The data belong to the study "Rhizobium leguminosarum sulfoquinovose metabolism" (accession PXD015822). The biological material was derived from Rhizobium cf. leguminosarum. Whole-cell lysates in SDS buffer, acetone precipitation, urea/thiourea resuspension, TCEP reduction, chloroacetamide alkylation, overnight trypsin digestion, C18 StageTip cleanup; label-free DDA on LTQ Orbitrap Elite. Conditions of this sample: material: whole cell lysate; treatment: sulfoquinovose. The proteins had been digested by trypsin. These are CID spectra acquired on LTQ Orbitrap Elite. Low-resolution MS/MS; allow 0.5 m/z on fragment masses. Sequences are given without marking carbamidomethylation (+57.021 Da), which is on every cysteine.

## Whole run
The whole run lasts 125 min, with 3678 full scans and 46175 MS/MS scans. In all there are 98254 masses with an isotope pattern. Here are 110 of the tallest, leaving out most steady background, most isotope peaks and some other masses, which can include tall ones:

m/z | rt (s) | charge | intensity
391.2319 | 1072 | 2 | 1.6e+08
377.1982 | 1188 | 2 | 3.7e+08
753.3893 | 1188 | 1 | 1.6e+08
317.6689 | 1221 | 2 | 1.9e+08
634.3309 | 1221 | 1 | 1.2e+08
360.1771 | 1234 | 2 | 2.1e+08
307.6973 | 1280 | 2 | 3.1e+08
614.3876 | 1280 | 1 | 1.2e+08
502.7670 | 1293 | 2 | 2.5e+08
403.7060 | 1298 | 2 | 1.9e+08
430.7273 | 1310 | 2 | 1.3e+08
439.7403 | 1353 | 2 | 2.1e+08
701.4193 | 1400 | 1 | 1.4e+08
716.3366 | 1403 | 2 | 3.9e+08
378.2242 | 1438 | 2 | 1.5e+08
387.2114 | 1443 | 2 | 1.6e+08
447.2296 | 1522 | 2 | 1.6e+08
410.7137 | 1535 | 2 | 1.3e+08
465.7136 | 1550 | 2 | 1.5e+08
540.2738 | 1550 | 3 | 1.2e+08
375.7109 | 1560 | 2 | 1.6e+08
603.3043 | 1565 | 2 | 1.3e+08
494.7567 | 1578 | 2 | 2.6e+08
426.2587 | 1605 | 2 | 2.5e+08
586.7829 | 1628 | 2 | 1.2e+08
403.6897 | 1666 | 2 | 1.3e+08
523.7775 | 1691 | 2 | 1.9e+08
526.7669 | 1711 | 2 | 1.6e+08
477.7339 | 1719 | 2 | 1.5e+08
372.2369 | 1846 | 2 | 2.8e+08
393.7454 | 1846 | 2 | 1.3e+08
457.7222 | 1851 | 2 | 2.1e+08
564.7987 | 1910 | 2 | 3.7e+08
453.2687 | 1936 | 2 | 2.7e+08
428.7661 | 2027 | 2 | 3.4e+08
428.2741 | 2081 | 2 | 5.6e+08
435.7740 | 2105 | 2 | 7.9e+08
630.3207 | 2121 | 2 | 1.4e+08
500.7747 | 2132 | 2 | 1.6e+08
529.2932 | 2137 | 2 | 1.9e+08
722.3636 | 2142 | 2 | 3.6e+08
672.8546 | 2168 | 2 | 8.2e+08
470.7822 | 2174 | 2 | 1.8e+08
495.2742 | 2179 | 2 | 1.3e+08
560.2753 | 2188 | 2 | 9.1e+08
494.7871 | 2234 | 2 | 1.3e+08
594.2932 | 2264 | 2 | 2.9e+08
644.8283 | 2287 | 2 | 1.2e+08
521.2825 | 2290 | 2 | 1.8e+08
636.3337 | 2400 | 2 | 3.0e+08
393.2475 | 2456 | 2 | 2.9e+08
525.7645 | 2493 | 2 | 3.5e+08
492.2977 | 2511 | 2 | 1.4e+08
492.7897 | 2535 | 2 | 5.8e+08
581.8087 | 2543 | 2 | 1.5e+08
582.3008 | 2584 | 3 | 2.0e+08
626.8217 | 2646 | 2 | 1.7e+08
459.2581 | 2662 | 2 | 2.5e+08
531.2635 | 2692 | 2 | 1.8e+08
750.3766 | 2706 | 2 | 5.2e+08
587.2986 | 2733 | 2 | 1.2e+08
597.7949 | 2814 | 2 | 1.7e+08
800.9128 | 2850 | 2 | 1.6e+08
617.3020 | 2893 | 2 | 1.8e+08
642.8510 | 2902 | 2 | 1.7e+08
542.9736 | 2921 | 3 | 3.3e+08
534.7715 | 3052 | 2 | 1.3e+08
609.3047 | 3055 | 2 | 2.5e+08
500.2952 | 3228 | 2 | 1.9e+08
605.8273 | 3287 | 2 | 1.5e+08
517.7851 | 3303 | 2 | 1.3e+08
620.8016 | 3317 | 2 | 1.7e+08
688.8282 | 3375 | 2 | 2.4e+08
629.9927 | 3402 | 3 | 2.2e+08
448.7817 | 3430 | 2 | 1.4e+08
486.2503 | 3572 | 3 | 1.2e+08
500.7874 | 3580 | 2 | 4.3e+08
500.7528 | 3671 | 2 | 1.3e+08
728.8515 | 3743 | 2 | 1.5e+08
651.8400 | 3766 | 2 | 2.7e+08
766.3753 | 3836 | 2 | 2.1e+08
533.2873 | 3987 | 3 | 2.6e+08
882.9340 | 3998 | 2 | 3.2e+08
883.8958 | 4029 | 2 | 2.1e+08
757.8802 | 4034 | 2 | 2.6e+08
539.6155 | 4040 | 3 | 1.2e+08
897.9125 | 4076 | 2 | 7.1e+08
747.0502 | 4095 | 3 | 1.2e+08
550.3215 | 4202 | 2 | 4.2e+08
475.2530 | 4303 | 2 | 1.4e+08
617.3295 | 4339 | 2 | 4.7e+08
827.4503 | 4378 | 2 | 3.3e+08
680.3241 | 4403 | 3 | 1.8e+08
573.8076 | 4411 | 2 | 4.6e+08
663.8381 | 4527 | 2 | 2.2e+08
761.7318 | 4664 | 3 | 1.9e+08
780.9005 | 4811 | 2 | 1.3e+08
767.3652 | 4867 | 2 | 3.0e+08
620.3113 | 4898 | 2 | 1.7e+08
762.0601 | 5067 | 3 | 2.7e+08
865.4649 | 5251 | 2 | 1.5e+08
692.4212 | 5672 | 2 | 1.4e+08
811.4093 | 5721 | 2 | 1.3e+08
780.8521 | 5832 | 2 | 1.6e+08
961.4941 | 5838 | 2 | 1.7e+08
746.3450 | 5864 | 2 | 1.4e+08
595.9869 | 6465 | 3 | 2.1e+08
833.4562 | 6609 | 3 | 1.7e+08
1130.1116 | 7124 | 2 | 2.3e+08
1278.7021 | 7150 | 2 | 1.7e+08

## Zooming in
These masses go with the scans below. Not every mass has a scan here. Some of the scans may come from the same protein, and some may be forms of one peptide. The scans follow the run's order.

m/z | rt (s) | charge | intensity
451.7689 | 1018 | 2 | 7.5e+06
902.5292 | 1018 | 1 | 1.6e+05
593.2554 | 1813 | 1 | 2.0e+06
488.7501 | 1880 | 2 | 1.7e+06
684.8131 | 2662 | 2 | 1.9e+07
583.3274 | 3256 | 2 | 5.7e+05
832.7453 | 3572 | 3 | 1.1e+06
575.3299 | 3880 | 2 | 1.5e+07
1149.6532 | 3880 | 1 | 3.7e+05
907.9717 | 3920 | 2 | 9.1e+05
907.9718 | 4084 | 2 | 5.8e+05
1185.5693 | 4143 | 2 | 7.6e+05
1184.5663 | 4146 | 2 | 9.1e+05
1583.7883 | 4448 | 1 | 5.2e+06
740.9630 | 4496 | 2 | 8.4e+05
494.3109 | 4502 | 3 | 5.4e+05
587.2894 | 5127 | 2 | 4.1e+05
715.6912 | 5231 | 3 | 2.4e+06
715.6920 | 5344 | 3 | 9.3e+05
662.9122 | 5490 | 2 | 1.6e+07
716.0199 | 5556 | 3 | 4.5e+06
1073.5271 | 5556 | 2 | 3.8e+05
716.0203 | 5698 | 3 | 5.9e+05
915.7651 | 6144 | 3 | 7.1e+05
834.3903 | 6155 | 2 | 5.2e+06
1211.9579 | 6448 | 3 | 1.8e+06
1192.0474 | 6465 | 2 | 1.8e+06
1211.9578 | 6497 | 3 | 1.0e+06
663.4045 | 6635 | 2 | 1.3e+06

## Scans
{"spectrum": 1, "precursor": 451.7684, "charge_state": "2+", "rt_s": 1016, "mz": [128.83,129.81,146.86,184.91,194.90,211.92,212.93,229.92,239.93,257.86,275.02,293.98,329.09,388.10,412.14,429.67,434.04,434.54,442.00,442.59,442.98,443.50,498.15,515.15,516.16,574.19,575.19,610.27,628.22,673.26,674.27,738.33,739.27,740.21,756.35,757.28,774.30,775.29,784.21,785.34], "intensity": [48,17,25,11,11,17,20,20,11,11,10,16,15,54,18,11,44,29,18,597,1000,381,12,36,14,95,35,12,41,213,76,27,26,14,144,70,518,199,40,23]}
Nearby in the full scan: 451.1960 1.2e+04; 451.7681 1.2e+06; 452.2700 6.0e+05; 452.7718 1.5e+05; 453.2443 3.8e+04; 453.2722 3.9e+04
What each peak is:
m/z 146.86: y1 +K
m/z 275.02: y2 +Q
m/z 388.10: y3 +L
m/z 574.19: y5 +GE
m/z 673.26: y6 +V
m/z 774.30: y7 +T
m/z 229.92: b2 +KT
m/z 515.15: b5 +VGE
m/z 628.22: b6 +L
m/z 756.35: b7 +Q
m/z 738.33: b7-H2O
m/z 442.98: precursor-H2O++
m/z 516.16: b5 isotope
m/z 575.19: y5 isotope
m/z 674.27: y6 isotope
m/z 775.29: y7 isotope
Candidate sequences:
#1 KTVGELQK, probability 99%
From: Beta sliding clamp (BA011_21430, A0A1B1CED1, Rhizobium leguminosarum)

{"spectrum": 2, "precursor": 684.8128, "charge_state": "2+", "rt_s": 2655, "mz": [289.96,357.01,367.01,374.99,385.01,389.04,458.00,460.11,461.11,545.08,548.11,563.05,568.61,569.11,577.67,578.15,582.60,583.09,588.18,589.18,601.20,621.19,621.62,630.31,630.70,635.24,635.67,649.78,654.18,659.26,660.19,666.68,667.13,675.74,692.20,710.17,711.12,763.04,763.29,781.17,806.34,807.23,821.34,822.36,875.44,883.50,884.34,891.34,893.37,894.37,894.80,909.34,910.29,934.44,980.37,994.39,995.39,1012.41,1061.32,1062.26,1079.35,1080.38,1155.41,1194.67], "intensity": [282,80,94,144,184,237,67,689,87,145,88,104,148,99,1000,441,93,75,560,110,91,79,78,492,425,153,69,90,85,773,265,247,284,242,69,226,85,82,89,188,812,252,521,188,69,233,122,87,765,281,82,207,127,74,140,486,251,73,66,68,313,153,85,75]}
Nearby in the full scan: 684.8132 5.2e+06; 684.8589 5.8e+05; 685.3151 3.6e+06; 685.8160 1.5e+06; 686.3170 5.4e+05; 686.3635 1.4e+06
What each peak is:
m/z 289.96: y2 +DR
m/z 389.04: y3 +V
m/z 460.11: y4 +A
m/z 588.18: y5 +Q
m/z 659.26: y6 +A
m/z 806.34: y7 +F
m/z 893.37: y8 +S
m/z 994.39: y9 +T
m/z 577.67: y10++ +C
m/z 635.24: y11++ +D
m/z 374.99: b3 +VDC
m/z 563.05: b5 +TS
m/z 710.17: b6 +F
m/z 781.17: b7 +A
m/z 909.34: b8 +Q
m/z 980.37: b9 +A
m/z 1079.35: b10 +V
m/z 875.44: y8-H2O
m/z 357.01: b3-H2O
m/z 458.00: b4-H2O
m/z 545.08: b5-H2O
m/z 692.20: b6-H2O
m/z 763.29: b7-H2O
m/z 891.34: b8-H2O
m/z 1061.32: b10-H2O
m/z 1062.26: b10-NH3
m/z 675.74: precursor-H2O++
m/z 461.11: y4 isotope
m/z 589.18: y5 isotope
m/z 660.19: y6 isotope
m/z 711.12: b6 isotope
m/z 807.23: y7 isotope
m/z 894.37: y8 isotope
m/z 910.29: b8 isotope
m/z 995.39: y9 isotope
m/z 1080.38: b10 isotope
Candidate sequences:
#1 VDCTSFAQAVDR, probability 99%
From: Beta sliding clamp (BA011_21430, A0A1B1CED1, Rhizobium leguminosarum)

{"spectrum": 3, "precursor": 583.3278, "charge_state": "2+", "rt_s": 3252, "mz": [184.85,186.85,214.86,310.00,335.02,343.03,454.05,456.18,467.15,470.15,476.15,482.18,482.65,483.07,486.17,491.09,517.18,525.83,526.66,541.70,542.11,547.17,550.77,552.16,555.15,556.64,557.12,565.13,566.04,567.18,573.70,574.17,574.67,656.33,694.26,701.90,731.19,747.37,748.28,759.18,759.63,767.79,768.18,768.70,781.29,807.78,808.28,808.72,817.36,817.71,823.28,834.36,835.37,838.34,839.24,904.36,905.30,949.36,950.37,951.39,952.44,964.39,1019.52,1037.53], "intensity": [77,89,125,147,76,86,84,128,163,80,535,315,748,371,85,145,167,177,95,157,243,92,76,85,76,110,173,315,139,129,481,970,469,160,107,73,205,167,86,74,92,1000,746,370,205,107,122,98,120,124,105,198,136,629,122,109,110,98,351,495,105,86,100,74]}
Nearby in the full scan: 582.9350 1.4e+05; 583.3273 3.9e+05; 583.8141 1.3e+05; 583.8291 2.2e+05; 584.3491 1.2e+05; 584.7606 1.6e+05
What each peak is:
m/z 335.02: y3 +TSK
m/z 482.18: y4 +M[+15.9949]
m/z 694.26: y6 +IV
m/z 781.29: y7 +S
m/z 838.34: y8 +G
m/z 951.39: y9 +I
m/z 476.15: y9++
m/z 1019.52: b10
m/z 656.33: a7
m/z 574.17: precursor-H2O++
m/z 839.24: y8 isotope
m/z 952.44: y9 isotope
Candidate sequences:
#1 LTIGSIVM[+15.9949]TSK, probability 99%
From: Beta sliding clamp (BA011_21430, A0A1B1CED1, Rhizobium leguminosarum)

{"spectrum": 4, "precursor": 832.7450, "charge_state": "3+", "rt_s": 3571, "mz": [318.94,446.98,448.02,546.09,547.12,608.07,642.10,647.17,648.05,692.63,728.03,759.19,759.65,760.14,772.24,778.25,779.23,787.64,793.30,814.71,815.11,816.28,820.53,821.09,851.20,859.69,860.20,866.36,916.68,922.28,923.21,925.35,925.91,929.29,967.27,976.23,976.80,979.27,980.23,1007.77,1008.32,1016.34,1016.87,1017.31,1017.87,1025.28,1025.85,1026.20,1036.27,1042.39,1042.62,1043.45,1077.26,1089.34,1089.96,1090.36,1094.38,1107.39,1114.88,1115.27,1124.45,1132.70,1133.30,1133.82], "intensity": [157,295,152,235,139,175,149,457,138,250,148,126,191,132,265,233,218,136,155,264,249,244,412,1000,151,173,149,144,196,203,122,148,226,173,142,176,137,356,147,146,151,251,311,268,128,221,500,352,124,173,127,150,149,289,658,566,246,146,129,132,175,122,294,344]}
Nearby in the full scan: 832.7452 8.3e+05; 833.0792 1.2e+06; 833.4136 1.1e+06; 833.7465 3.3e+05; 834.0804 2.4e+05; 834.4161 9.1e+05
What each peak is:
m/z 318.94: y3 +SGR
m/z 446.98: y4 +Q
m/z 546.09: y5 +V
m/z 647.17: y6 +T
m/z 778.25: y7 +M
m/z 922.28: y9 +GS
m/z 979.27: y10 +G
m/z 1094.38: y11 +D
m/z 728.03: y15++
m/z 929.29: b9
m/z 1042.39: b10 +L
m/z 759.19: b15++
m/z 859.69: b18++ +GGS
m/z 925.35: b19++ +M
m/z 1025.85: b21++ +TV
m/z 1089.96: b22++ +Q
m/z 642.10: y13++ or b13-H2O++
m/z 692.63: y14++ or b14-H2O++
m/z 1016.87: b21-H2O++ or b21-NH3++
m/z 648.05: y6 isotope
m/z 923.21: y9 isotope
m/z 980.23: y10 isotope
Candidate sequences:
#1 KLSDGSEVLLATSTDGGSMTVQSGR, probability 99%
From: Beta sliding clamp (BA011_21430, A0A1B1CED1, Rhizobium leguminosarum)

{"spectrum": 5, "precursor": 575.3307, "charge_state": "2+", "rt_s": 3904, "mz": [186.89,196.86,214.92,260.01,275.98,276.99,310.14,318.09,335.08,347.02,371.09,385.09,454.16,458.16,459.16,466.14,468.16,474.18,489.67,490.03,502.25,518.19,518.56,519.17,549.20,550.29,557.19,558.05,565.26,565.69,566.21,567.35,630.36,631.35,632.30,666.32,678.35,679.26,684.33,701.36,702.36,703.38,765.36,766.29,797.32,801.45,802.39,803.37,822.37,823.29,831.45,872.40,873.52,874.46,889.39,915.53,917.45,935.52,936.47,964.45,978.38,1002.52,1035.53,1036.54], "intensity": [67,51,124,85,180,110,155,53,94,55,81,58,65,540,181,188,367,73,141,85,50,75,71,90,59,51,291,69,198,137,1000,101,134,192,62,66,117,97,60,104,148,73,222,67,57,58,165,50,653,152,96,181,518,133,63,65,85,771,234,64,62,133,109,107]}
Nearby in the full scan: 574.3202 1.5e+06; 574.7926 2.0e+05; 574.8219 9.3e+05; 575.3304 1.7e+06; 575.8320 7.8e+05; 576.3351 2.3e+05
Compared with scan 3, this peptide measures about 15.99 Da lighter. Recurring here: scan 3's y3. Moved by the same mass: scan 3's y4 to 466.14, y6 to 678.35, y7 to 765.36, y8 to 822.37, y9 to 935.52.
What each peak is:
m/z 335.08: y3 +TSK
m/z 466.14: y4 +M
m/z 565.26: y5 +V
m/z 678.35: y6 +I
m/z 765.36: y7 +S
m/z 822.37: y8 +G
m/z 935.52: y9 +I
m/z 468.16: y9++
m/z 1036.54: y10 +T
m/z 385.09: b4
m/z 684.33: b7 +SIV
m/z 318.09: y3-NH3
m/z 917.45: y9-H2O
m/z 310.14: b3-H2O
m/z 454.16: b5-H2O
m/z 666.32: b7-H2O
m/z 797.32: b8-H2O
m/z 566.21: precursor-H2O++
m/z 766.29: y7 isotope
m/z 823.29: y8 isotope
m/z 936.47: y9 isotope
Candidate sequences:
#1 LTIGSIVMTSK, probability 99%
From: Beta sliding clamp (BA011_21430, A0A1B1CED1, Rhizobium leguminosarum)

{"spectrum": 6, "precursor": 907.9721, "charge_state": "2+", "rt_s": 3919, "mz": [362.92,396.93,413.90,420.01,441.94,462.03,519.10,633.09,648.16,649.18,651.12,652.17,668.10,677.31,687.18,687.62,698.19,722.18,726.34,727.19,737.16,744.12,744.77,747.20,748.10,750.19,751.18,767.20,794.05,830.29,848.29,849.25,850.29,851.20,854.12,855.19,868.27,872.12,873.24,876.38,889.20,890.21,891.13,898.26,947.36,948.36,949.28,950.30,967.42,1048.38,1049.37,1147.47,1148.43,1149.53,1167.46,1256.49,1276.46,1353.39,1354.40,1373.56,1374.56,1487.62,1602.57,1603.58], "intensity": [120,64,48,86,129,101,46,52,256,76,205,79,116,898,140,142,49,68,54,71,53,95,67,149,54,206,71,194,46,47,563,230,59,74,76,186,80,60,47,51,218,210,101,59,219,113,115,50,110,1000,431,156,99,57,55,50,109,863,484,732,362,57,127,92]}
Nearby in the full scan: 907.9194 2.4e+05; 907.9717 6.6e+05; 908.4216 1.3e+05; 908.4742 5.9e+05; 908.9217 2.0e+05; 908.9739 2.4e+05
What each peak is:
m/z 420.01: y4
m/z 519.10: y5 +V
m/z 648.16: y6 +E
m/z 747.20: y7 +V
m/z 848.29: y8 +T
m/z 947.36: y9 +V
m/z 1048.38: y10 +T
m/z 1147.47: y11 +V
m/z 1276.46: y12 +E
m/z 1373.56: y13 +P
m/z 687.18: y13++
m/z 1487.62: y14 +N
m/z 744.12: y14++
m/z 1602.57: y15 +D
m/z 441.94: b4
m/z 668.10: b6 +PE
m/z 767.20: b7 +V
m/z 868.27: b8 +T
m/z 967.42: b9 +V
m/z 1167.46: b11 +TV
m/z 830.29: y8-H2O
m/z 651.12: b6-NH3
m/z 750.19: b7-NH3
m/z 949.28: b9-H2O
m/z 649.18: y6 isotope
m/z 652.17: b6-NH3 isotope
m/z 748.10: y7 isotope
m/z 751.18: b7-NH3 isotope
m/z 849.25: y8 isotope
m/z 948.36: y9 isotope
m/z 1049.37: y10 isotope
m/z 1148.43: y11 isotope
m/z 1374.56: y13 isotope
m/z 1603.58: y15 isotope
Candidate sequences:
#1 LVDNPEVTVTVEVSDAK, probability 99%
From: a variant or close relative of Beta sliding clamp (BA011_21430, A0A1B1CED1, Rhizobium leguminosarum)

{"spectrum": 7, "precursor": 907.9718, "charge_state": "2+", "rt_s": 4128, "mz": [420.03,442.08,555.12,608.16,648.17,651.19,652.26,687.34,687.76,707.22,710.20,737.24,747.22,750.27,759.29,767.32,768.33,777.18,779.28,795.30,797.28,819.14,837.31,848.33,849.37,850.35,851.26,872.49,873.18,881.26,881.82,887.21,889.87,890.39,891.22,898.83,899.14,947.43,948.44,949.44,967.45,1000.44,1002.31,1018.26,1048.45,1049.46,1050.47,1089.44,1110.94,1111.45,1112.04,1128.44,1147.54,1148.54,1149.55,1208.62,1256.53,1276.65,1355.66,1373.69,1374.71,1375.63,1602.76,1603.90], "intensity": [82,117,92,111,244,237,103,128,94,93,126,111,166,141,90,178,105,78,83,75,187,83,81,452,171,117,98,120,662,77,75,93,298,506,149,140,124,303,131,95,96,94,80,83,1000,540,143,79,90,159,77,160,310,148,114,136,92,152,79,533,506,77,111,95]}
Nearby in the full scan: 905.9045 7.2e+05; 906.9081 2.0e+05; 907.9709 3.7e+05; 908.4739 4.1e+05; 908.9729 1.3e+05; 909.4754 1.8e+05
Same precursor as scan 6, but 3 min later. Shared peaks include scan 6's y8, y9, y10, y11, y12, y13, y13++ and y15.
What each peak is:
m/z 420.03: y4
m/z 648.17: y6 +EV
m/z 747.22: y7 +V
m/z 848.33: y8 +T
m/z 947.43: y9 +V
m/z 1048.45: y10 +T
m/z 1147.54: y11 +V
m/z 1276.65: y12 +E
m/z 1373.69: y13 +P
m/z 687.34: y13++
m/z 1602.76: y15 +DN
m/z 442.08: b4
m/z 767.32: b7 +PEV
m/z 967.45: b9 +TV
m/z 1355.66: y13-H2O
m/z 651.19: b6-NH3
m/z 750.27: b7-NH3
m/z 898.83: precursor-H2O++
m/z 652.26: b6-NH3 isotope
m/z 768.33: b7 isotope
m/z 849.37: y8 isotope
m/z 948.44: y9 isotope
m/z 1049.46: y10 isotope
m/z 1148.54: y11 isotope
m/z 1374.71: y13 isotope
m/z 1603.90: y15 isotope
Candidate sequences:
#1 LVDNPEVTVTVEVSDAK, probability 99%
From: a variant or close relative of Beta sliding clamp (BA011_21430, A0A1B1CED1, Rhizobium leguminosarum)

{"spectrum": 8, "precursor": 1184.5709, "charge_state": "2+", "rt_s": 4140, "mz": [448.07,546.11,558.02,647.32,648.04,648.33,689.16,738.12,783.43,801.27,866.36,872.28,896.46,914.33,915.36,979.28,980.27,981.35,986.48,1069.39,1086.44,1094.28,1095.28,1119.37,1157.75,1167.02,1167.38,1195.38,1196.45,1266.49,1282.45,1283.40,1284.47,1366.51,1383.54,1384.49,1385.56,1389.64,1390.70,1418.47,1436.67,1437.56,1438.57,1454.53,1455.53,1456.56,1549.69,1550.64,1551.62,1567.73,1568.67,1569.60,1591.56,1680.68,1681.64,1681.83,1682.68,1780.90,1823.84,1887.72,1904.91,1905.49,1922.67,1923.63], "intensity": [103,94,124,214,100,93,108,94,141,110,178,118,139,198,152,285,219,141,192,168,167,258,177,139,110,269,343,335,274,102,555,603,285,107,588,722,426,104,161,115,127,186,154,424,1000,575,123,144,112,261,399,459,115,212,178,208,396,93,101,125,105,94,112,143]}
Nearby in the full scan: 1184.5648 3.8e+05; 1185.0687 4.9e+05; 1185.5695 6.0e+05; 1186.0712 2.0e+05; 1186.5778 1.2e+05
Against scan 4, this peptide measures about 128.09 Da lighter. Recurring here: scan 4's y5, y6, y10 and y11. Moved by the same mass: that scan's b9 to 801.27 (b8 here), b10 to 914.33 (b9 here).
What each peak is:
m/z 546.11: y5
m/z 647.32: y6 +T
m/z 979.28: y10
m/z 1094.28: y11 +D
m/z 1195.38: y12 +T
m/z 1282.45: y13 +S
m/z 1383.54: y14 +T
m/z 1454.53: y15 +A
m/z 1567.73: y16 +L
m/z 1680.68: y17 +L
m/z 801.27: b8
m/z 914.33: b9 +L
m/z 1086.44: b11 +AT
m/z 1389.64: b14 +STD
m/z 1366.51: y14-NH3
m/z 1437.56: y15-NH3
m/z 1549.69: y16-H2O
m/z 1550.64: y16-NH3
m/z 896.46: b9-H2O
m/z 980.27: y10 isotope
m/z 1095.28: y11 isotope
m/z 1196.45: y12 isotope
m/z 1438.57: y15-NH3 isotope
m/z 1551.62: y16-NH3 isotope
m/z 1681.64: y17 isotope
Candidate sequences:
#1 LSDGSEVLLATSTDGGSMTVQSGR, probability 90%
From: Beta sliding clamp (BA011_21430, A0A1B1CED1, Rhizobium leguminosarum)

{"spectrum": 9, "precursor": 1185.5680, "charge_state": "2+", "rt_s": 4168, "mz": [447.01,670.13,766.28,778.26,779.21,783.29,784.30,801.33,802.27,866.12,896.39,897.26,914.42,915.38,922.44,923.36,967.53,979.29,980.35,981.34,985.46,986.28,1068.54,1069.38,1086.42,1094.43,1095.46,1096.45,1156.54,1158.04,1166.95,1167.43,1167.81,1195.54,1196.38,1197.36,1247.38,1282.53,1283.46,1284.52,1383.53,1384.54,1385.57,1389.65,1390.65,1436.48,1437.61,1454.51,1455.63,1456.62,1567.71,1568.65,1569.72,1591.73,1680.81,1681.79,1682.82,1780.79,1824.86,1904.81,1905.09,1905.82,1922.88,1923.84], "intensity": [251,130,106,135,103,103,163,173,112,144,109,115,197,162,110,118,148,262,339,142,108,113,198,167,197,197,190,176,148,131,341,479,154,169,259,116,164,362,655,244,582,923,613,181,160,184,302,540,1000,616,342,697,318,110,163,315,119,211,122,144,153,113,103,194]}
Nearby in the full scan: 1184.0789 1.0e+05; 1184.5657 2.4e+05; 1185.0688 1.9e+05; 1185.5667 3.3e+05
What each peak is:
m/z 447.01: y4
m/z 778.26: y7 +MTV
m/z 922.44: y9 +GS
m/z 979.29: y10 +G
m/z 1094.43: y11 +D
m/z 1195.54: y12 +T
m/z 1282.53: y13 +S
m/z 1383.53: y14 +T
m/z 1454.51: y15 +A
m/z 1567.71: y16 +L
m/z 1680.81: y17 +L
m/z 801.33: b8
m/z 914.42: b9 +L
m/z 985.46: b10 +A
m/z 1086.42: b11 +T
m/z 1389.65: b14 +STD
m/z 1436.48: y15-H2O
m/z 670.13: b7-H2O
m/z 783.29: b8-H2O
m/z 896.39: b9-H2O
m/z 967.53: b10-H2O
m/z 1068.54: b11-H2O
m/z 784.30: y16++ or b8-NH3
m/z 802.27: b8 isotope
m/z 1069.38: b11-H2O isotope
m/z 1390.65: b14 isotope
Candidate sequences:
#1 LSDGSEVLLATSTDGGSMTVQSGR via the M+2 peak, probability 80%
#2 LSDGSEVLLATSTDGGSMTVQ[+0.9840]SGR via the M+1 peak, probability 10%
From: Beta sliding clamp (BA011_21430, A0A1B1CED1, Rhizobium leguminosarum)

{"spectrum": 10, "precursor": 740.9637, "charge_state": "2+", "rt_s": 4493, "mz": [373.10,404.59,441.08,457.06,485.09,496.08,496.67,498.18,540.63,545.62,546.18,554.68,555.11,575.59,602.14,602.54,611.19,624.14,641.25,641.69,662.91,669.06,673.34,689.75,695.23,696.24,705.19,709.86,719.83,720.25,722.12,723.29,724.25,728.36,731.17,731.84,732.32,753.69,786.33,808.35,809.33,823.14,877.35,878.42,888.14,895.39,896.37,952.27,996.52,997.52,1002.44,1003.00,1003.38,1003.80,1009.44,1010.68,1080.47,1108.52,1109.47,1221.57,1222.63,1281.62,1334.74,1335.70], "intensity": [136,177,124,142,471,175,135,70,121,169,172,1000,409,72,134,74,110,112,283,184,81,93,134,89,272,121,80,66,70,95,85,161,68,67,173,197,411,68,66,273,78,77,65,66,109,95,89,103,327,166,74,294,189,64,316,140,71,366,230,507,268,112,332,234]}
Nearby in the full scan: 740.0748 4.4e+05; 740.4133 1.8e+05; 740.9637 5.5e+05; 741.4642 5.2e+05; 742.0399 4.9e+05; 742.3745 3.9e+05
What each peak is:
m/z 373.10: y3 +LLK
m/z 673.34: y6 +SNV
m/z 786.33: y7 +L
m/z 996.52: y9 +PI
m/z 662.91: y12++ +NTI
m/z 485.09: b4
m/z 695.23: b6 +PI
m/z 808.35: b7 +L
m/z 404.59: b7++
m/z 895.39: b8 +S
m/z 1009.44: b9 +N
m/z 1108.52: b10 +V
m/z 554.68: b10++
m/z 1221.57: b11 +L
m/z 611.19: b11++
m/z 1334.74: b12 +L
m/z 877.35: b8-H2O
m/z 878.42: b8-NH3
m/z 457.06: a4
m/z 1080.47: a10
m/z 731.84: precursor-H2O++
m/z 696.24: b6 isotope
m/z 809.33: b7 isotope
m/z 997.52: y9 isotope
m/z 1109.47: b10 isotope
m/z 1222.63: b11 isotope
m/z 1335.70: b12 isotope
Candidate sequences:
#1 RNTIPILSNVLLK, probability 99%
From: Beta sliding clamp (BA011_21430, A0A1B1CED1, Rhizobium leguminosarum)

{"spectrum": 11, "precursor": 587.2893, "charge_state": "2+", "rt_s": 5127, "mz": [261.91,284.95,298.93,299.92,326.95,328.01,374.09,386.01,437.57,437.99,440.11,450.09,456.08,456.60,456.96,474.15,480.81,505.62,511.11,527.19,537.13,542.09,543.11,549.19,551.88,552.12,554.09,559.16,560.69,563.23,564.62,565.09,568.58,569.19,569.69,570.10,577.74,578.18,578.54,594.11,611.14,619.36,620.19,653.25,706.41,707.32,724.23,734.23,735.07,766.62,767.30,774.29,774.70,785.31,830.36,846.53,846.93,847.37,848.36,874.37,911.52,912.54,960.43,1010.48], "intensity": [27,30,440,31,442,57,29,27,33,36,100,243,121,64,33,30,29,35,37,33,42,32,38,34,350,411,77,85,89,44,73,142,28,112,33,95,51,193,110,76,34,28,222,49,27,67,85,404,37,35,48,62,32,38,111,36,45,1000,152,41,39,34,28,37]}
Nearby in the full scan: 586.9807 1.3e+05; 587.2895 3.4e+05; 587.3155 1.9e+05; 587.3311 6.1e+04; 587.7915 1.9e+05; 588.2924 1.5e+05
What each peak is:
m/z 450.09: y3 +FFH
m/z 563.23: y4 +I
m/z 620.19: y5 +G
m/z 734.23: y6 +N
m/z 847.37: y7 +L
m/z 1010.48: y8 +Y
m/z 505.62: y8++
m/z 326.95: b2 +YY
m/z 440.11: b3 +L
m/z 554.09: b4 +N
m/z 611.14: b5 +G
m/z 724.23: b6 +I
m/z 830.36: y7-NH3
m/z 537.13: b4-NH3
m/z 594.11: b5-NH3
m/z 707.32: b6-NH3
m/z 298.93: a2
m/z 578.18: precursor-H2O++
m/z 735.07: y6 isotope
m/z 848.36: y7 isotope
Candidate sequences:
#1 YYLNGIFFH, probability 99%
From: Beta sliding clamp (BA011_21430, A0A1B1CED1, Rhizobium leguminosarum)

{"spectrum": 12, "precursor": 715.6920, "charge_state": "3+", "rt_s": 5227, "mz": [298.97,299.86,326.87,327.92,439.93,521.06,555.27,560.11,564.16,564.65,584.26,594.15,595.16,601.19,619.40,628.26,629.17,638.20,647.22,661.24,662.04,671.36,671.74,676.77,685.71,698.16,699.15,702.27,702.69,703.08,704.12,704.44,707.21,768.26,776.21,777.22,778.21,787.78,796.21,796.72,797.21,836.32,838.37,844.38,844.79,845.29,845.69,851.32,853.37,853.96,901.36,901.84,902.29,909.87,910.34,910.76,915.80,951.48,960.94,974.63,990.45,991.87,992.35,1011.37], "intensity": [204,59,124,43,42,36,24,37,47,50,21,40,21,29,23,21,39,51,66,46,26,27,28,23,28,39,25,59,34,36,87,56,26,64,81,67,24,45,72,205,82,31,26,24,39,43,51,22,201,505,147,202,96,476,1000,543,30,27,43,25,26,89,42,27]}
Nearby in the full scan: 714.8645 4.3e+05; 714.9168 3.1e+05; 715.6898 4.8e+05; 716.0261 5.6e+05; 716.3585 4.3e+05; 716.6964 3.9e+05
What each peak is:
m/z 560.11: y5
m/z 647.22: y6 +S
m/z 776.21: y7 +E
m/z 564.16: y10++ +HTI
m/z 796.72: y14++
m/z 910.34: y16++ +LN
m/z 991.87: y17++ +Y
m/z 326.87: b2 +YY
m/z 298.97: a2
m/z 853.37: y15++ or b7-H2O
m/z 901.36: y16-NH3++ or y16-H2O++
Candidate sequences:
#1 YYLNGIFFHTIESNGELK, probability 99%
From: Beta sliding clamp (BA011_21430, A0A1B1CED1, Rhizobium leguminosarum) (or a close relative)

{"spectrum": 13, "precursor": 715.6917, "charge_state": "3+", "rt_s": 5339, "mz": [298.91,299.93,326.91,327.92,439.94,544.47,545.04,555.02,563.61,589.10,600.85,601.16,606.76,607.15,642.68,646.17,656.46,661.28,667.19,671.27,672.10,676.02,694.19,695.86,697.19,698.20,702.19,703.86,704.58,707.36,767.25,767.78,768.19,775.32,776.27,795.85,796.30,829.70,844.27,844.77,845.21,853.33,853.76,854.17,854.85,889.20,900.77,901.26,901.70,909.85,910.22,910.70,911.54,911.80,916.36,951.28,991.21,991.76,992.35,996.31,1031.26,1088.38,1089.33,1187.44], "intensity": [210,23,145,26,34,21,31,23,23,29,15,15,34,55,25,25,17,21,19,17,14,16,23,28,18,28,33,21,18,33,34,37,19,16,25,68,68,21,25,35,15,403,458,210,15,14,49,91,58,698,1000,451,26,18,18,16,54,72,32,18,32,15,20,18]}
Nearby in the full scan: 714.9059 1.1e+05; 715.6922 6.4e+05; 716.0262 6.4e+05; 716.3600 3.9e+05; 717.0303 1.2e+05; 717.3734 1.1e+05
Same precursor as scan 12, but 2 min later. Recurring here: that scan's b2, y7 and y16++.
What each peak is:
m/z 776.27: y7
m/z 853.76: y15++
m/z 910.22: y16++ +L
m/z 326.91: b2 +YY
m/z 901.26: y16-H2O++
m/z 707.36: b6-NH3
m/z 298.91: a2
Candidate sequences:
#1 YYLNGIFFHTIESNGELK, probability 60%
#2 YYLN[+0.9840]GIFFHTIESNGQLK, probability 20%
From: Beta sliding clamp (BA011_21430, A0A1B1CED1, Rhizobium leguminosarum) (or a close relative), if the peptide is right

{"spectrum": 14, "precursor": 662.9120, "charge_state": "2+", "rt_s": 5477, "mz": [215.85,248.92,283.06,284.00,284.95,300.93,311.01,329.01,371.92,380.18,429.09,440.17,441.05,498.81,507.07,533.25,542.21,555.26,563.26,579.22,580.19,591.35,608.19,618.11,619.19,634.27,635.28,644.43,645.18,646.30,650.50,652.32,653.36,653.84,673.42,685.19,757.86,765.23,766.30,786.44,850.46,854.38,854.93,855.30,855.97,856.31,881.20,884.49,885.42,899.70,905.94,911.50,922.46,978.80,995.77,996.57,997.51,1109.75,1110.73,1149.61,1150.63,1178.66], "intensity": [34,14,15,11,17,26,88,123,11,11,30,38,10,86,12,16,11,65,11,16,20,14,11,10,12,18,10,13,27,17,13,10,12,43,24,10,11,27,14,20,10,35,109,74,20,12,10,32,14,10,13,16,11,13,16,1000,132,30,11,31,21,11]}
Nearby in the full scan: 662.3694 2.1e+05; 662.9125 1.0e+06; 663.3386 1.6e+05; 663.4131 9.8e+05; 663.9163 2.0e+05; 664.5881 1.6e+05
Compared with scan 10, the neutral mass is about 156.10 Da lighter. Shared peaks include scan 10's y6 and y9. Shifted by that mass: that scan's b4 to 329.01 (b3 here).
What each peak is:
m/z 673.42: y6
m/z 996.57: y9 +PIL
m/z 498.81: y9++
m/z 1109.75: y10 +I
m/z 555.26: y10++
m/z 215.85: b2 +NT
m/z 329.01: b3 +I
m/z 311.01: b3-H2O
m/z 300.93: a3
m/z 653.84: precursor-H2O++
m/z 997.51: y9 isotope
m/z 1110.73: y10 isotope
Candidate sequences:
#1 NTIPILSNVLLK, probability 99%
From: Beta sliding clamp (BA011_21430, A0A1B1CED1, Rhizobium leguminosarum)

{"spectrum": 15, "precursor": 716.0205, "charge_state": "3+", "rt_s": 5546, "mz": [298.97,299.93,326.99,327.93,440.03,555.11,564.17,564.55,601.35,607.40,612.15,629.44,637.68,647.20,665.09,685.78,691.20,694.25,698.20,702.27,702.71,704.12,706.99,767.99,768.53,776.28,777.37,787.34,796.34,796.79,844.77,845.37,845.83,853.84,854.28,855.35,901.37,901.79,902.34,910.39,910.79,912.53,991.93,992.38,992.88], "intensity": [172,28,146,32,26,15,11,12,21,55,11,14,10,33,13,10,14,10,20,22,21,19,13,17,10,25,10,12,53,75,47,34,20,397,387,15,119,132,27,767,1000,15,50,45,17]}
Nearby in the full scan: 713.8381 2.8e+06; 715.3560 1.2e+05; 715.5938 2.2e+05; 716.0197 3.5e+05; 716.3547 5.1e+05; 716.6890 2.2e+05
Relative to scan 12, this peptide measures about 0.99 Da heavier. The peaks in common include that scan's b2, y6, y7, y14++ and y16++.
What each peak is:
m/z 647.20: y6
m/z 776.28: y7 +E
m/z 796.34: y14++
m/z 853.84: y15++ +N[+0.9840]
m/z 910.79: y16++ +L
m/z 607.40: y16+++
m/z 326.99: b2 +YY
m/z 440.03: b3 +L
m/z 702.27: y12-H2O++
m/z 844.77: y15-H2O++
m/z 901.37: y16-H2O++
m/z 298.97: a2
m/z 777.37: y7 isotope
Candidate sequences:
#1 YYLN[+0.9840]GIFFHTIESNGELK, probability 98%
From: Beta sliding clamp (BA011_21430, A0A1B1CED1, Rhizobium leguminosarum) (or a close relative)

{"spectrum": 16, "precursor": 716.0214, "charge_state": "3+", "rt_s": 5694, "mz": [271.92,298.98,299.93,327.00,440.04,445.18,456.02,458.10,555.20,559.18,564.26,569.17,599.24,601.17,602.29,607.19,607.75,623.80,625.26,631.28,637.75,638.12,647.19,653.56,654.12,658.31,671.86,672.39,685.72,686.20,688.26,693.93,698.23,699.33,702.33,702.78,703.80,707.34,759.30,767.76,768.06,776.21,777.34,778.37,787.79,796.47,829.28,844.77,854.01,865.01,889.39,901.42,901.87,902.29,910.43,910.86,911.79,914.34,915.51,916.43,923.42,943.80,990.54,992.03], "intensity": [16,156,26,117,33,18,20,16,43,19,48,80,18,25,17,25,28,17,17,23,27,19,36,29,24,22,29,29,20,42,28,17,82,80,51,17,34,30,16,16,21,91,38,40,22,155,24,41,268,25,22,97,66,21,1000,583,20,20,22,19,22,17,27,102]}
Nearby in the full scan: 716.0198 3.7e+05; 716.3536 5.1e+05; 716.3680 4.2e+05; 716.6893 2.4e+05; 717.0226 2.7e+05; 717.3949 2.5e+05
Same precursor as scan 15, but 2 min later. Shared peaks include that scan's b2, b3, y6, y7, y14++, y15++ and y16++.
What each peak is:
m/z 647.19: y6
m/z 776.21: y7 +E
m/z 889.39: y8 +I
m/z 564.26: y10++ +HT
m/z 637.75: y11++ +F
m/z 796.47: y14++ +GIF
m/z 854.01: y15++ +N[+0.9840]
m/z 910.43: y16++ +L
m/z 992.03: y17++ +Y
m/z 327.00: b2 +YY
m/z 440.04: b3 +L
m/z 685.72: b11++
m/z 901.42: y16-H2O++
m/z 298.98: a2
m/z 777.34: y7 isotope
Candidate sequences:
#1 YYLN[+0.9840]GIFFHTIESNGELK, probability 99%
From: Beta sliding clamp (BA011_21430, A0A1B1CED1, Rhizobium leguminosarum) (or a close relative)

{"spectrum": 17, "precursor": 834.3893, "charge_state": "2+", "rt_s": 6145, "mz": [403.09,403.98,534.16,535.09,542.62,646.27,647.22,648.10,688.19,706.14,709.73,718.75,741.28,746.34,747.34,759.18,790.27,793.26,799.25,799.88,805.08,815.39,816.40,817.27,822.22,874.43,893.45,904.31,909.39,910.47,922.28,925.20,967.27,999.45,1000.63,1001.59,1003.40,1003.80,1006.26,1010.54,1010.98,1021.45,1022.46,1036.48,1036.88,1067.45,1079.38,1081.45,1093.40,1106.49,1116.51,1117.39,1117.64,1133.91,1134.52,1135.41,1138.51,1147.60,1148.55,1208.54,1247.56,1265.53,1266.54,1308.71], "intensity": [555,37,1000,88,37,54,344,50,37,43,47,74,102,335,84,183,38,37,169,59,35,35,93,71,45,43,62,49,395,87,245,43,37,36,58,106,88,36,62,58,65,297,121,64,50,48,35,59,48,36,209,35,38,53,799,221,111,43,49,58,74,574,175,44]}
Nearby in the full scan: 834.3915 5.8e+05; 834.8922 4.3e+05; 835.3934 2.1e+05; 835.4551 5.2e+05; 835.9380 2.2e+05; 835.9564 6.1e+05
What each peak is:
m/z 403.09: y3 +PMR
m/z 534.16: y4 +M
m/z 647.22: y5 +L
m/z 746.34: y6 +V
m/z 909.39: y7 +Y
m/z 1022.46: y8 +L
m/z 1208.54: y10 +DA
m/z 646.27: b7
m/z 759.18: b8 +L
m/z 922.28: b9 +Y
m/z 1021.45: b10 +V
m/z 1134.52: b11 +L
m/z 1265.53: b12 +M
m/z 741.28: b8-H2O
m/z 904.31: b9-H2O
m/z 1003.40: b10-H2O
m/z 1116.51: b11-H2O
m/z 1247.56: b12-H2O
m/z 1106.49: a11
m/z 403.98: y3 isotope
m/z 535.09: y4 isotope
m/z 648.10: y5 isotope
m/z 747.34: y6 isotope
m/z 910.47: y7 isotope
m/z 1117.39: b11-H2O isotope
m/z 1135.41: b11 isotope
m/z 1266.54: b12 isotope
Candidate sequences:
#1 DTAGDDALYVLMPMR, probability 99%
From: Beta sliding clamp (BA011_21430, A0A1B1CED1, Rhizobium leguminosarum)

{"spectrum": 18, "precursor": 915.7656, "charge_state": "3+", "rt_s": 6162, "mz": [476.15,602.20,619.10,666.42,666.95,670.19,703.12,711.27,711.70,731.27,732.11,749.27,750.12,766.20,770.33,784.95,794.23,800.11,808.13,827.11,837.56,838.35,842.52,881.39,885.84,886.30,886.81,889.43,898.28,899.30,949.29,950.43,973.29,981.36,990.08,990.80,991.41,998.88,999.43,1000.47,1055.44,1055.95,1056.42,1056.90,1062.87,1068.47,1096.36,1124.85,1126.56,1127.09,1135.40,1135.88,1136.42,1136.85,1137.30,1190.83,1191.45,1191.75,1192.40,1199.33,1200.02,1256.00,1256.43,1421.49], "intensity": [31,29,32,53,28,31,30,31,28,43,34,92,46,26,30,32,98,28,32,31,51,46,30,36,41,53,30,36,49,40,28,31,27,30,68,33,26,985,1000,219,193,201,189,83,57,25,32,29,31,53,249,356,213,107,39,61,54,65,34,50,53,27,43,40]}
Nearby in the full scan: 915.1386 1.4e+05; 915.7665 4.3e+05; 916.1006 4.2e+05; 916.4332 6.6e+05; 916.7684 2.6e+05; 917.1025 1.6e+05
What each peak is:
m/z 784.95: y14++
m/z 842.52: y15++ +D
m/z 950.43: y17++ +ES
m/z 999.43: y18++ +P
m/z 1055.95: y19++ +L
m/z 1135.88: y20++ +C
m/z 476.15: b4
m/z 749.27: b6 +CL
m/z 794.23: y21-H2O+++
m/z 750.12: b6 isotope
Candidate sequences:
#1 FSLQCLPESDFPDLTAGTFTHSFK, probability 99%
From: Beta sliding clamp (BA011_21430, A0A1B1CED1, Rhizobium leguminosarum)

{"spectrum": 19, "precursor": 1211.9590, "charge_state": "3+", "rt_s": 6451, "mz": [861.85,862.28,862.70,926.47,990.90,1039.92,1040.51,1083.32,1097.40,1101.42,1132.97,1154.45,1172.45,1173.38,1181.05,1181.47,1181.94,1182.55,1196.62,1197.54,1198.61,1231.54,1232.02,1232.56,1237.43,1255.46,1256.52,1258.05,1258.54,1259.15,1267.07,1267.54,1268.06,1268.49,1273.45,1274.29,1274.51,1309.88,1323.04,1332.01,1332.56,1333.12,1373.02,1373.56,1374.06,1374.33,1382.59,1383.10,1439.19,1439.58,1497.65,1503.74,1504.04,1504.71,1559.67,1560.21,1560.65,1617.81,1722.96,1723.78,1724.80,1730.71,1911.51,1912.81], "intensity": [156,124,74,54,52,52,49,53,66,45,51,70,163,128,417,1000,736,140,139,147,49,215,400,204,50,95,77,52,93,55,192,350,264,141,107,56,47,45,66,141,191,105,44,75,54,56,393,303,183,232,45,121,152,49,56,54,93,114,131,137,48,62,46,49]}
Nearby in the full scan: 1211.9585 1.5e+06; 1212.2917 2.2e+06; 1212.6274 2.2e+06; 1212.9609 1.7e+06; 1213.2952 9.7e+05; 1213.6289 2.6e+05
What each peak is:
m/z 1196.62: y10
m/z 1497.65: y13 +TTV
m/z 1722.96: y16 +PGA
m/z 861.85: y16++
m/z 1181.47: y22++
m/z 1232.02: y23++ +T
m/z 1267.54: y24++ +A
m/z 1332.01: y25++ +E
m/z 1382.59: y26++ +T
m/z 1439.19: y27++ +I
m/z 1503.74: y28++ +E
m/z 1559.67: y29++ +L
m/z 1617.81: y30++ +D
m/z 1101.42: b10
m/z 1172.45: b11 +A
m/z 1273.45: b12 +T
m/z 1268.06: b25++
m/z 1154.45: b11-H2O
m/z 1255.46: b12-H2O
m/z 1173.38: b11 isotope
m/z 1256.52: b12-H2O isotope
m/z 1274.29: b12 isotope
m/z 1723.78: y16 isotope
Candidate sequences:
#1 ATDLDLEITEATPANVEQPGATTVPAHLLYDIVR, probability 99%
From: Beta sliding clamp (BA011_21430, A0A1B1CED1, Rhizobium leguminosarum)

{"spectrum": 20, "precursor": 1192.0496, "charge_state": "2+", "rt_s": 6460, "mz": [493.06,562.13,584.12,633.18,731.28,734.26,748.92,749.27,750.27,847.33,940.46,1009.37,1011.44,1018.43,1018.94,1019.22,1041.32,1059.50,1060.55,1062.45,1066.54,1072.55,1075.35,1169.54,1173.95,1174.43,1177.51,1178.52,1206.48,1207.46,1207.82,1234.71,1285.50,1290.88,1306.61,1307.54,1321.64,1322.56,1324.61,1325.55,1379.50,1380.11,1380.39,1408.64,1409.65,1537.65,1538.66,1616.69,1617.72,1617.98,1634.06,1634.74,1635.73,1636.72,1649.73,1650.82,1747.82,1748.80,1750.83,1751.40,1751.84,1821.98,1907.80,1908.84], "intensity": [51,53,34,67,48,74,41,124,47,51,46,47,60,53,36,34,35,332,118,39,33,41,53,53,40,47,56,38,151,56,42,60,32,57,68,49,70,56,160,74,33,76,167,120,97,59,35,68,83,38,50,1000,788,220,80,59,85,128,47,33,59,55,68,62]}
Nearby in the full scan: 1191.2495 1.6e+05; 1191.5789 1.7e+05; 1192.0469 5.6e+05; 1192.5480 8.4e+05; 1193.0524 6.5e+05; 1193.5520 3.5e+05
What each peak is:
m/z 562.13: y5
m/z 633.18: y6 +A
m/z 734.26: y7 +T
m/z 847.33: y8 +L
m/z 1059.50: y10 +PD
m/z 1206.48: y11 +F
m/z 1321.64: y12 +D
m/z 1408.64: y13 +S
m/z 1537.65: y14 +E
m/z 1634.74: y15 +P
m/z 1747.82: y16 +L
m/z 1907.80: y17 +C
m/z 1018.43: y18++ +Q
m/z 749.27: b6
m/z 1062.45: b9 +PES
m/z 1177.51: b10 +D
m/z 1324.61: b11 +F
m/z 1649.73: b14 +PDL
m/z 1750.83: b15 +T
m/z 1616.69: y15-H2O
m/z 731.28: b6-H2O
m/z 1306.61: b11-H2O
m/z 750.27: b6 isotope
m/z 1060.55: y10 isotope
m/z 1178.52: b10 isotope
m/z 1207.46: y11 isotope
m/z 1322.56: y12 isotope
m/z 1325.55: b11 isotope
m/z 1409.65: y13 isotope
m/z 1538.66: y14 isotope
m/z 1635.73: y15 isotope
m/z 1650.82: b14 isotope
m/z 1908.84: y17 isotope
Candidate sequences:
#1 FSLQCLPESDFPDLTAGTFTH, probability 99%
From: Beta sliding clamp (BA011_21430, A0A1B1CED1, Rhizobium leguminosarum)

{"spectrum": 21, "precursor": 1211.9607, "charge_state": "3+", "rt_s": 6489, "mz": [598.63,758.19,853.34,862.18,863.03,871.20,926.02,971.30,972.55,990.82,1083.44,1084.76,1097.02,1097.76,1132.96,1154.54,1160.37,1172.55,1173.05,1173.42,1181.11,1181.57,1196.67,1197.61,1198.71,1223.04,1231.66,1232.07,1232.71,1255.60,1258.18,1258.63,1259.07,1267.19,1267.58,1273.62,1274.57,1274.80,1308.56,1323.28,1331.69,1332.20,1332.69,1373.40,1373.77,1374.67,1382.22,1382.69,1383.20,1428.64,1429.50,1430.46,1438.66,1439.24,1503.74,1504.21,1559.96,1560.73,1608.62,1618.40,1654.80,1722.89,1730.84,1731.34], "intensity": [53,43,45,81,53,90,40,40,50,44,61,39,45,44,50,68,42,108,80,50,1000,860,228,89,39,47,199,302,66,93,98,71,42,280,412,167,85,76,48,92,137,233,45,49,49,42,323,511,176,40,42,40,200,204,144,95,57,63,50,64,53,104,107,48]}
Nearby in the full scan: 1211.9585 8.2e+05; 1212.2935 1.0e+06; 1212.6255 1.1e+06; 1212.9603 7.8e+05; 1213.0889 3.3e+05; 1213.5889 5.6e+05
Same precursor as scan 19. Shared peaks include scan 19's y22++, y23++, y24++, y25++, y26++, y27++, y28++ and y29++.
What each peak is:
m/z 1196.67: y10
m/z 1722.89: y16
m/z 862.18: y16++
m/z 926.02: y17++ +Q
m/z 1097.02: y20++ +NVE
m/z 1181.11: y22++ +PA
m/z 1232.07: y23++ +T
m/z 1267.58: y24++ +A
m/z 1331.69: y25++ +E
m/z 1382.69: y26++ +T
m/z 1439.24: y27++ +I
m/z 1503.74: y28++ +E
m/z 1559.96: y29++ +L
m/z 1731.34: y32++ +DLD
m/z 972.55: b9
m/z 1172.55: b11 +EA
m/z 1273.62: b12 +T
m/z 1654.80: b16
m/z 1428.64: b28++
m/z 1730.84: b33++
m/z 1258.18: y24-H2O++
m/z 853.34: b8-H2O
m/z 1083.44: b10-H2O
m/z 1255.60: b12-H2O
m/z 1197.61: y10 isotope
m/z 1274.57: b12 isotope
Candidate sequences:
#1 ATDLDLEITEATPANVEQPGATTVPAHLLYDIVR, probability 99%
From: Beta sliding clamp (BA011_21430, A0A1B1CED1, Rhizobium leguminosarum)

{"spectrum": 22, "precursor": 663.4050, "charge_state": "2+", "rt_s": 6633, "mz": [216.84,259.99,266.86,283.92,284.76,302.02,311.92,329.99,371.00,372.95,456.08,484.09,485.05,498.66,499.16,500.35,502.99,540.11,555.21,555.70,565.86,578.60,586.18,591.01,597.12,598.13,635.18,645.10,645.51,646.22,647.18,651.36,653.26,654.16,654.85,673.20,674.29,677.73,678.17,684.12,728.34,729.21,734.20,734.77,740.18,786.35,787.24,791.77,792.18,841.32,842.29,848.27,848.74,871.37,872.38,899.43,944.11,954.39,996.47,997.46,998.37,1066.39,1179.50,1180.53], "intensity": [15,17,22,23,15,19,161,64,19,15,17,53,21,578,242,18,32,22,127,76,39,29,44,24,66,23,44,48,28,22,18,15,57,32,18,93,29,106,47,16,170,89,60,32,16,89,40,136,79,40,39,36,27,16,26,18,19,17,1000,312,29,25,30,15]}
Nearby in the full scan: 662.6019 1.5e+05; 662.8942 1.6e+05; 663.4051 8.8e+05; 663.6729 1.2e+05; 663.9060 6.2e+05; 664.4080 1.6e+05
Relative to scan 14, this peptide measures about 0.99 Da heavier. The peaks in common include scan 14's y6, y9, y9++ and y10++.
What each peak is:
m/z 586.18: y5
m/z 673.20: y6 +S
m/z 786.35: y7 +L
m/z 996.47: y9 +PI
m/z 498.66: y9++
m/z 555.21: y10++ +I
m/z 329.99: b3 +N[+0.9840]TI
m/z 540.11: b5 +PI
m/z 653.26: b6 +L
m/z 1066.39: b10
m/z 1179.50: b11 +L
m/z 311.92: b3-H2O
m/z 635.18: b6-H2O
m/z 302.02: a3
m/z 674.29: y6 isotope
m/z 787.24: y7 isotope
m/z 997.46: y9 isotope
m/z 1180.53: b11 isotope
Candidate sequences:
#1 N[+0.9840]TIPILSNVLLK, probability 98%
From: Beta sliding clamp (BA011_21430, A0A1B1CED1, Rhizobium leguminosarum)

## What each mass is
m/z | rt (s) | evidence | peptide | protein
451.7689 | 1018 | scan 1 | KTVGELQK | Beta sliding clamp (A0A1B1CED1)
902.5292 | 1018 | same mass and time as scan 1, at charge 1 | KTVGELQK | Beta sliding clamp (A0A1B1CED1)
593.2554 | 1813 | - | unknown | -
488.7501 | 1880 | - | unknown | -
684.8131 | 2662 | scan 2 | VDCTSFAQAVDR | Beta sliding clamp (A0A1B1CED1)
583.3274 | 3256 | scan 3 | LTIGSIVM[+15.9949]TSK | Beta sliding clamp (A0A1B1CED1)
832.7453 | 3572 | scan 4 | KLSDGSEVLLATSTDGGSMTVQSGR | Beta sliding clamp (A0A1B1CED1)
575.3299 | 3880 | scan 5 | LTIGSIVMTSK | Beta sliding clamp (A0A1B1CED1)
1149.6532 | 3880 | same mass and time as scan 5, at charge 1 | LTIGSIVMTSK | Beta sliding clamp (A0A1B1CED1)
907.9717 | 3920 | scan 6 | LVDNPEVTVTVEVSDAK | a variant or close relative of Beta sliding clamp (A0A1B1CED1)
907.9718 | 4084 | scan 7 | LVDNPEVTVTVEVSDAK | a variant or close relative of Beta sliding clamp (A0A1B1CED1)
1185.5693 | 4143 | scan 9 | LSDGSEVLLATSTDGGSMTVQSGR via the M+2 peak (uncertain) | Beta sliding clamp (A0A1B1CED1)
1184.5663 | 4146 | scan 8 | LSDGSEVLLATSTDGGSMTVQSGR | Beta sliding clamp (A0A1B1CED1)
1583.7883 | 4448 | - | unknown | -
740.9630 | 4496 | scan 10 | RNTIPILSNVLLK | Beta sliding clamp (A0A1B1CED1)
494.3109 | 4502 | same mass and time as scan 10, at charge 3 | RNTIPILSNVLLK | Beta sliding clamp (A0A1B1CED1)
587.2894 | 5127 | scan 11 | YYLNGIFFH | Beta sliding clamp (A0A1B1CED1)
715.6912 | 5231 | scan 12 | YYLNGIFFHTIESNGELK | Beta sliding clamp (A0A1B1CED1) (or a close relative)
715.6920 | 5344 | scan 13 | YYLNGIFFHTIESNGELK (uncertain) | Beta sliding clamp (A0A1B1CED1) (or a close relative), if the peptide is right
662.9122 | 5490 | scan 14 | NTIPILSNVLLK | Beta sliding clamp (A0A1B1CED1)
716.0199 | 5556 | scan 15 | YYLN[+0.9840]GIFFHTIESNGELK | Beta sliding clamp (A0A1B1CED1) (or a close relative)
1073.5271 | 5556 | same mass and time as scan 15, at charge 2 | YYLN[+0.9840]GIFFHTIESNGELK | Beta sliding clamp (A0A1B1CED1) (or a close relative)
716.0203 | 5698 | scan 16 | YYLN[+0.9840]GIFFHTIESNGELK | Beta sliding clamp (A0A1B1CED1) (or a close relative)
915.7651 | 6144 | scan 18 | FSLQCLPESDFPDLTAGTFTHSFK | Beta sliding clamp (A0A1B1CED1)
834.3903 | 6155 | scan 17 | DTAGDDALYVLMPMR | Beta sliding clamp (A0A1B1CED1)
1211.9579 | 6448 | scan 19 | ATDLDLEITEATPANVEQPGATTVPAHLLYDIVR | Beta sliding clamp (A0A1B1CED1)
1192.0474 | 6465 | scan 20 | FSLQCLPESDFPDLTAGTFTH | Beta sliding clamp (A0A1B1CED1)
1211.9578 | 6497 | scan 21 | ATDLDLEITEATPANVEQPGATTVPAHLLYDIVR | Beta sliding clamp (A0A1B1CED1)
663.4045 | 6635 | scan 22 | N[+0.9840]TIPILSNVLLK | Beta sliding clamp (A0A1B1CED1)

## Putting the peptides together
- Scans 1, 2, 3, 4, 5, 6, 7, 8, 9, 10, 11, 12, 14, 15, 16, 17, 18, 19, 20, 21 and 22: 14 peptides of Beta sliding clamp (BA011_21430, A0A1B1CED1, Rhizobium leguminosarum) or of its close relatives. Scan 13 may belong here too.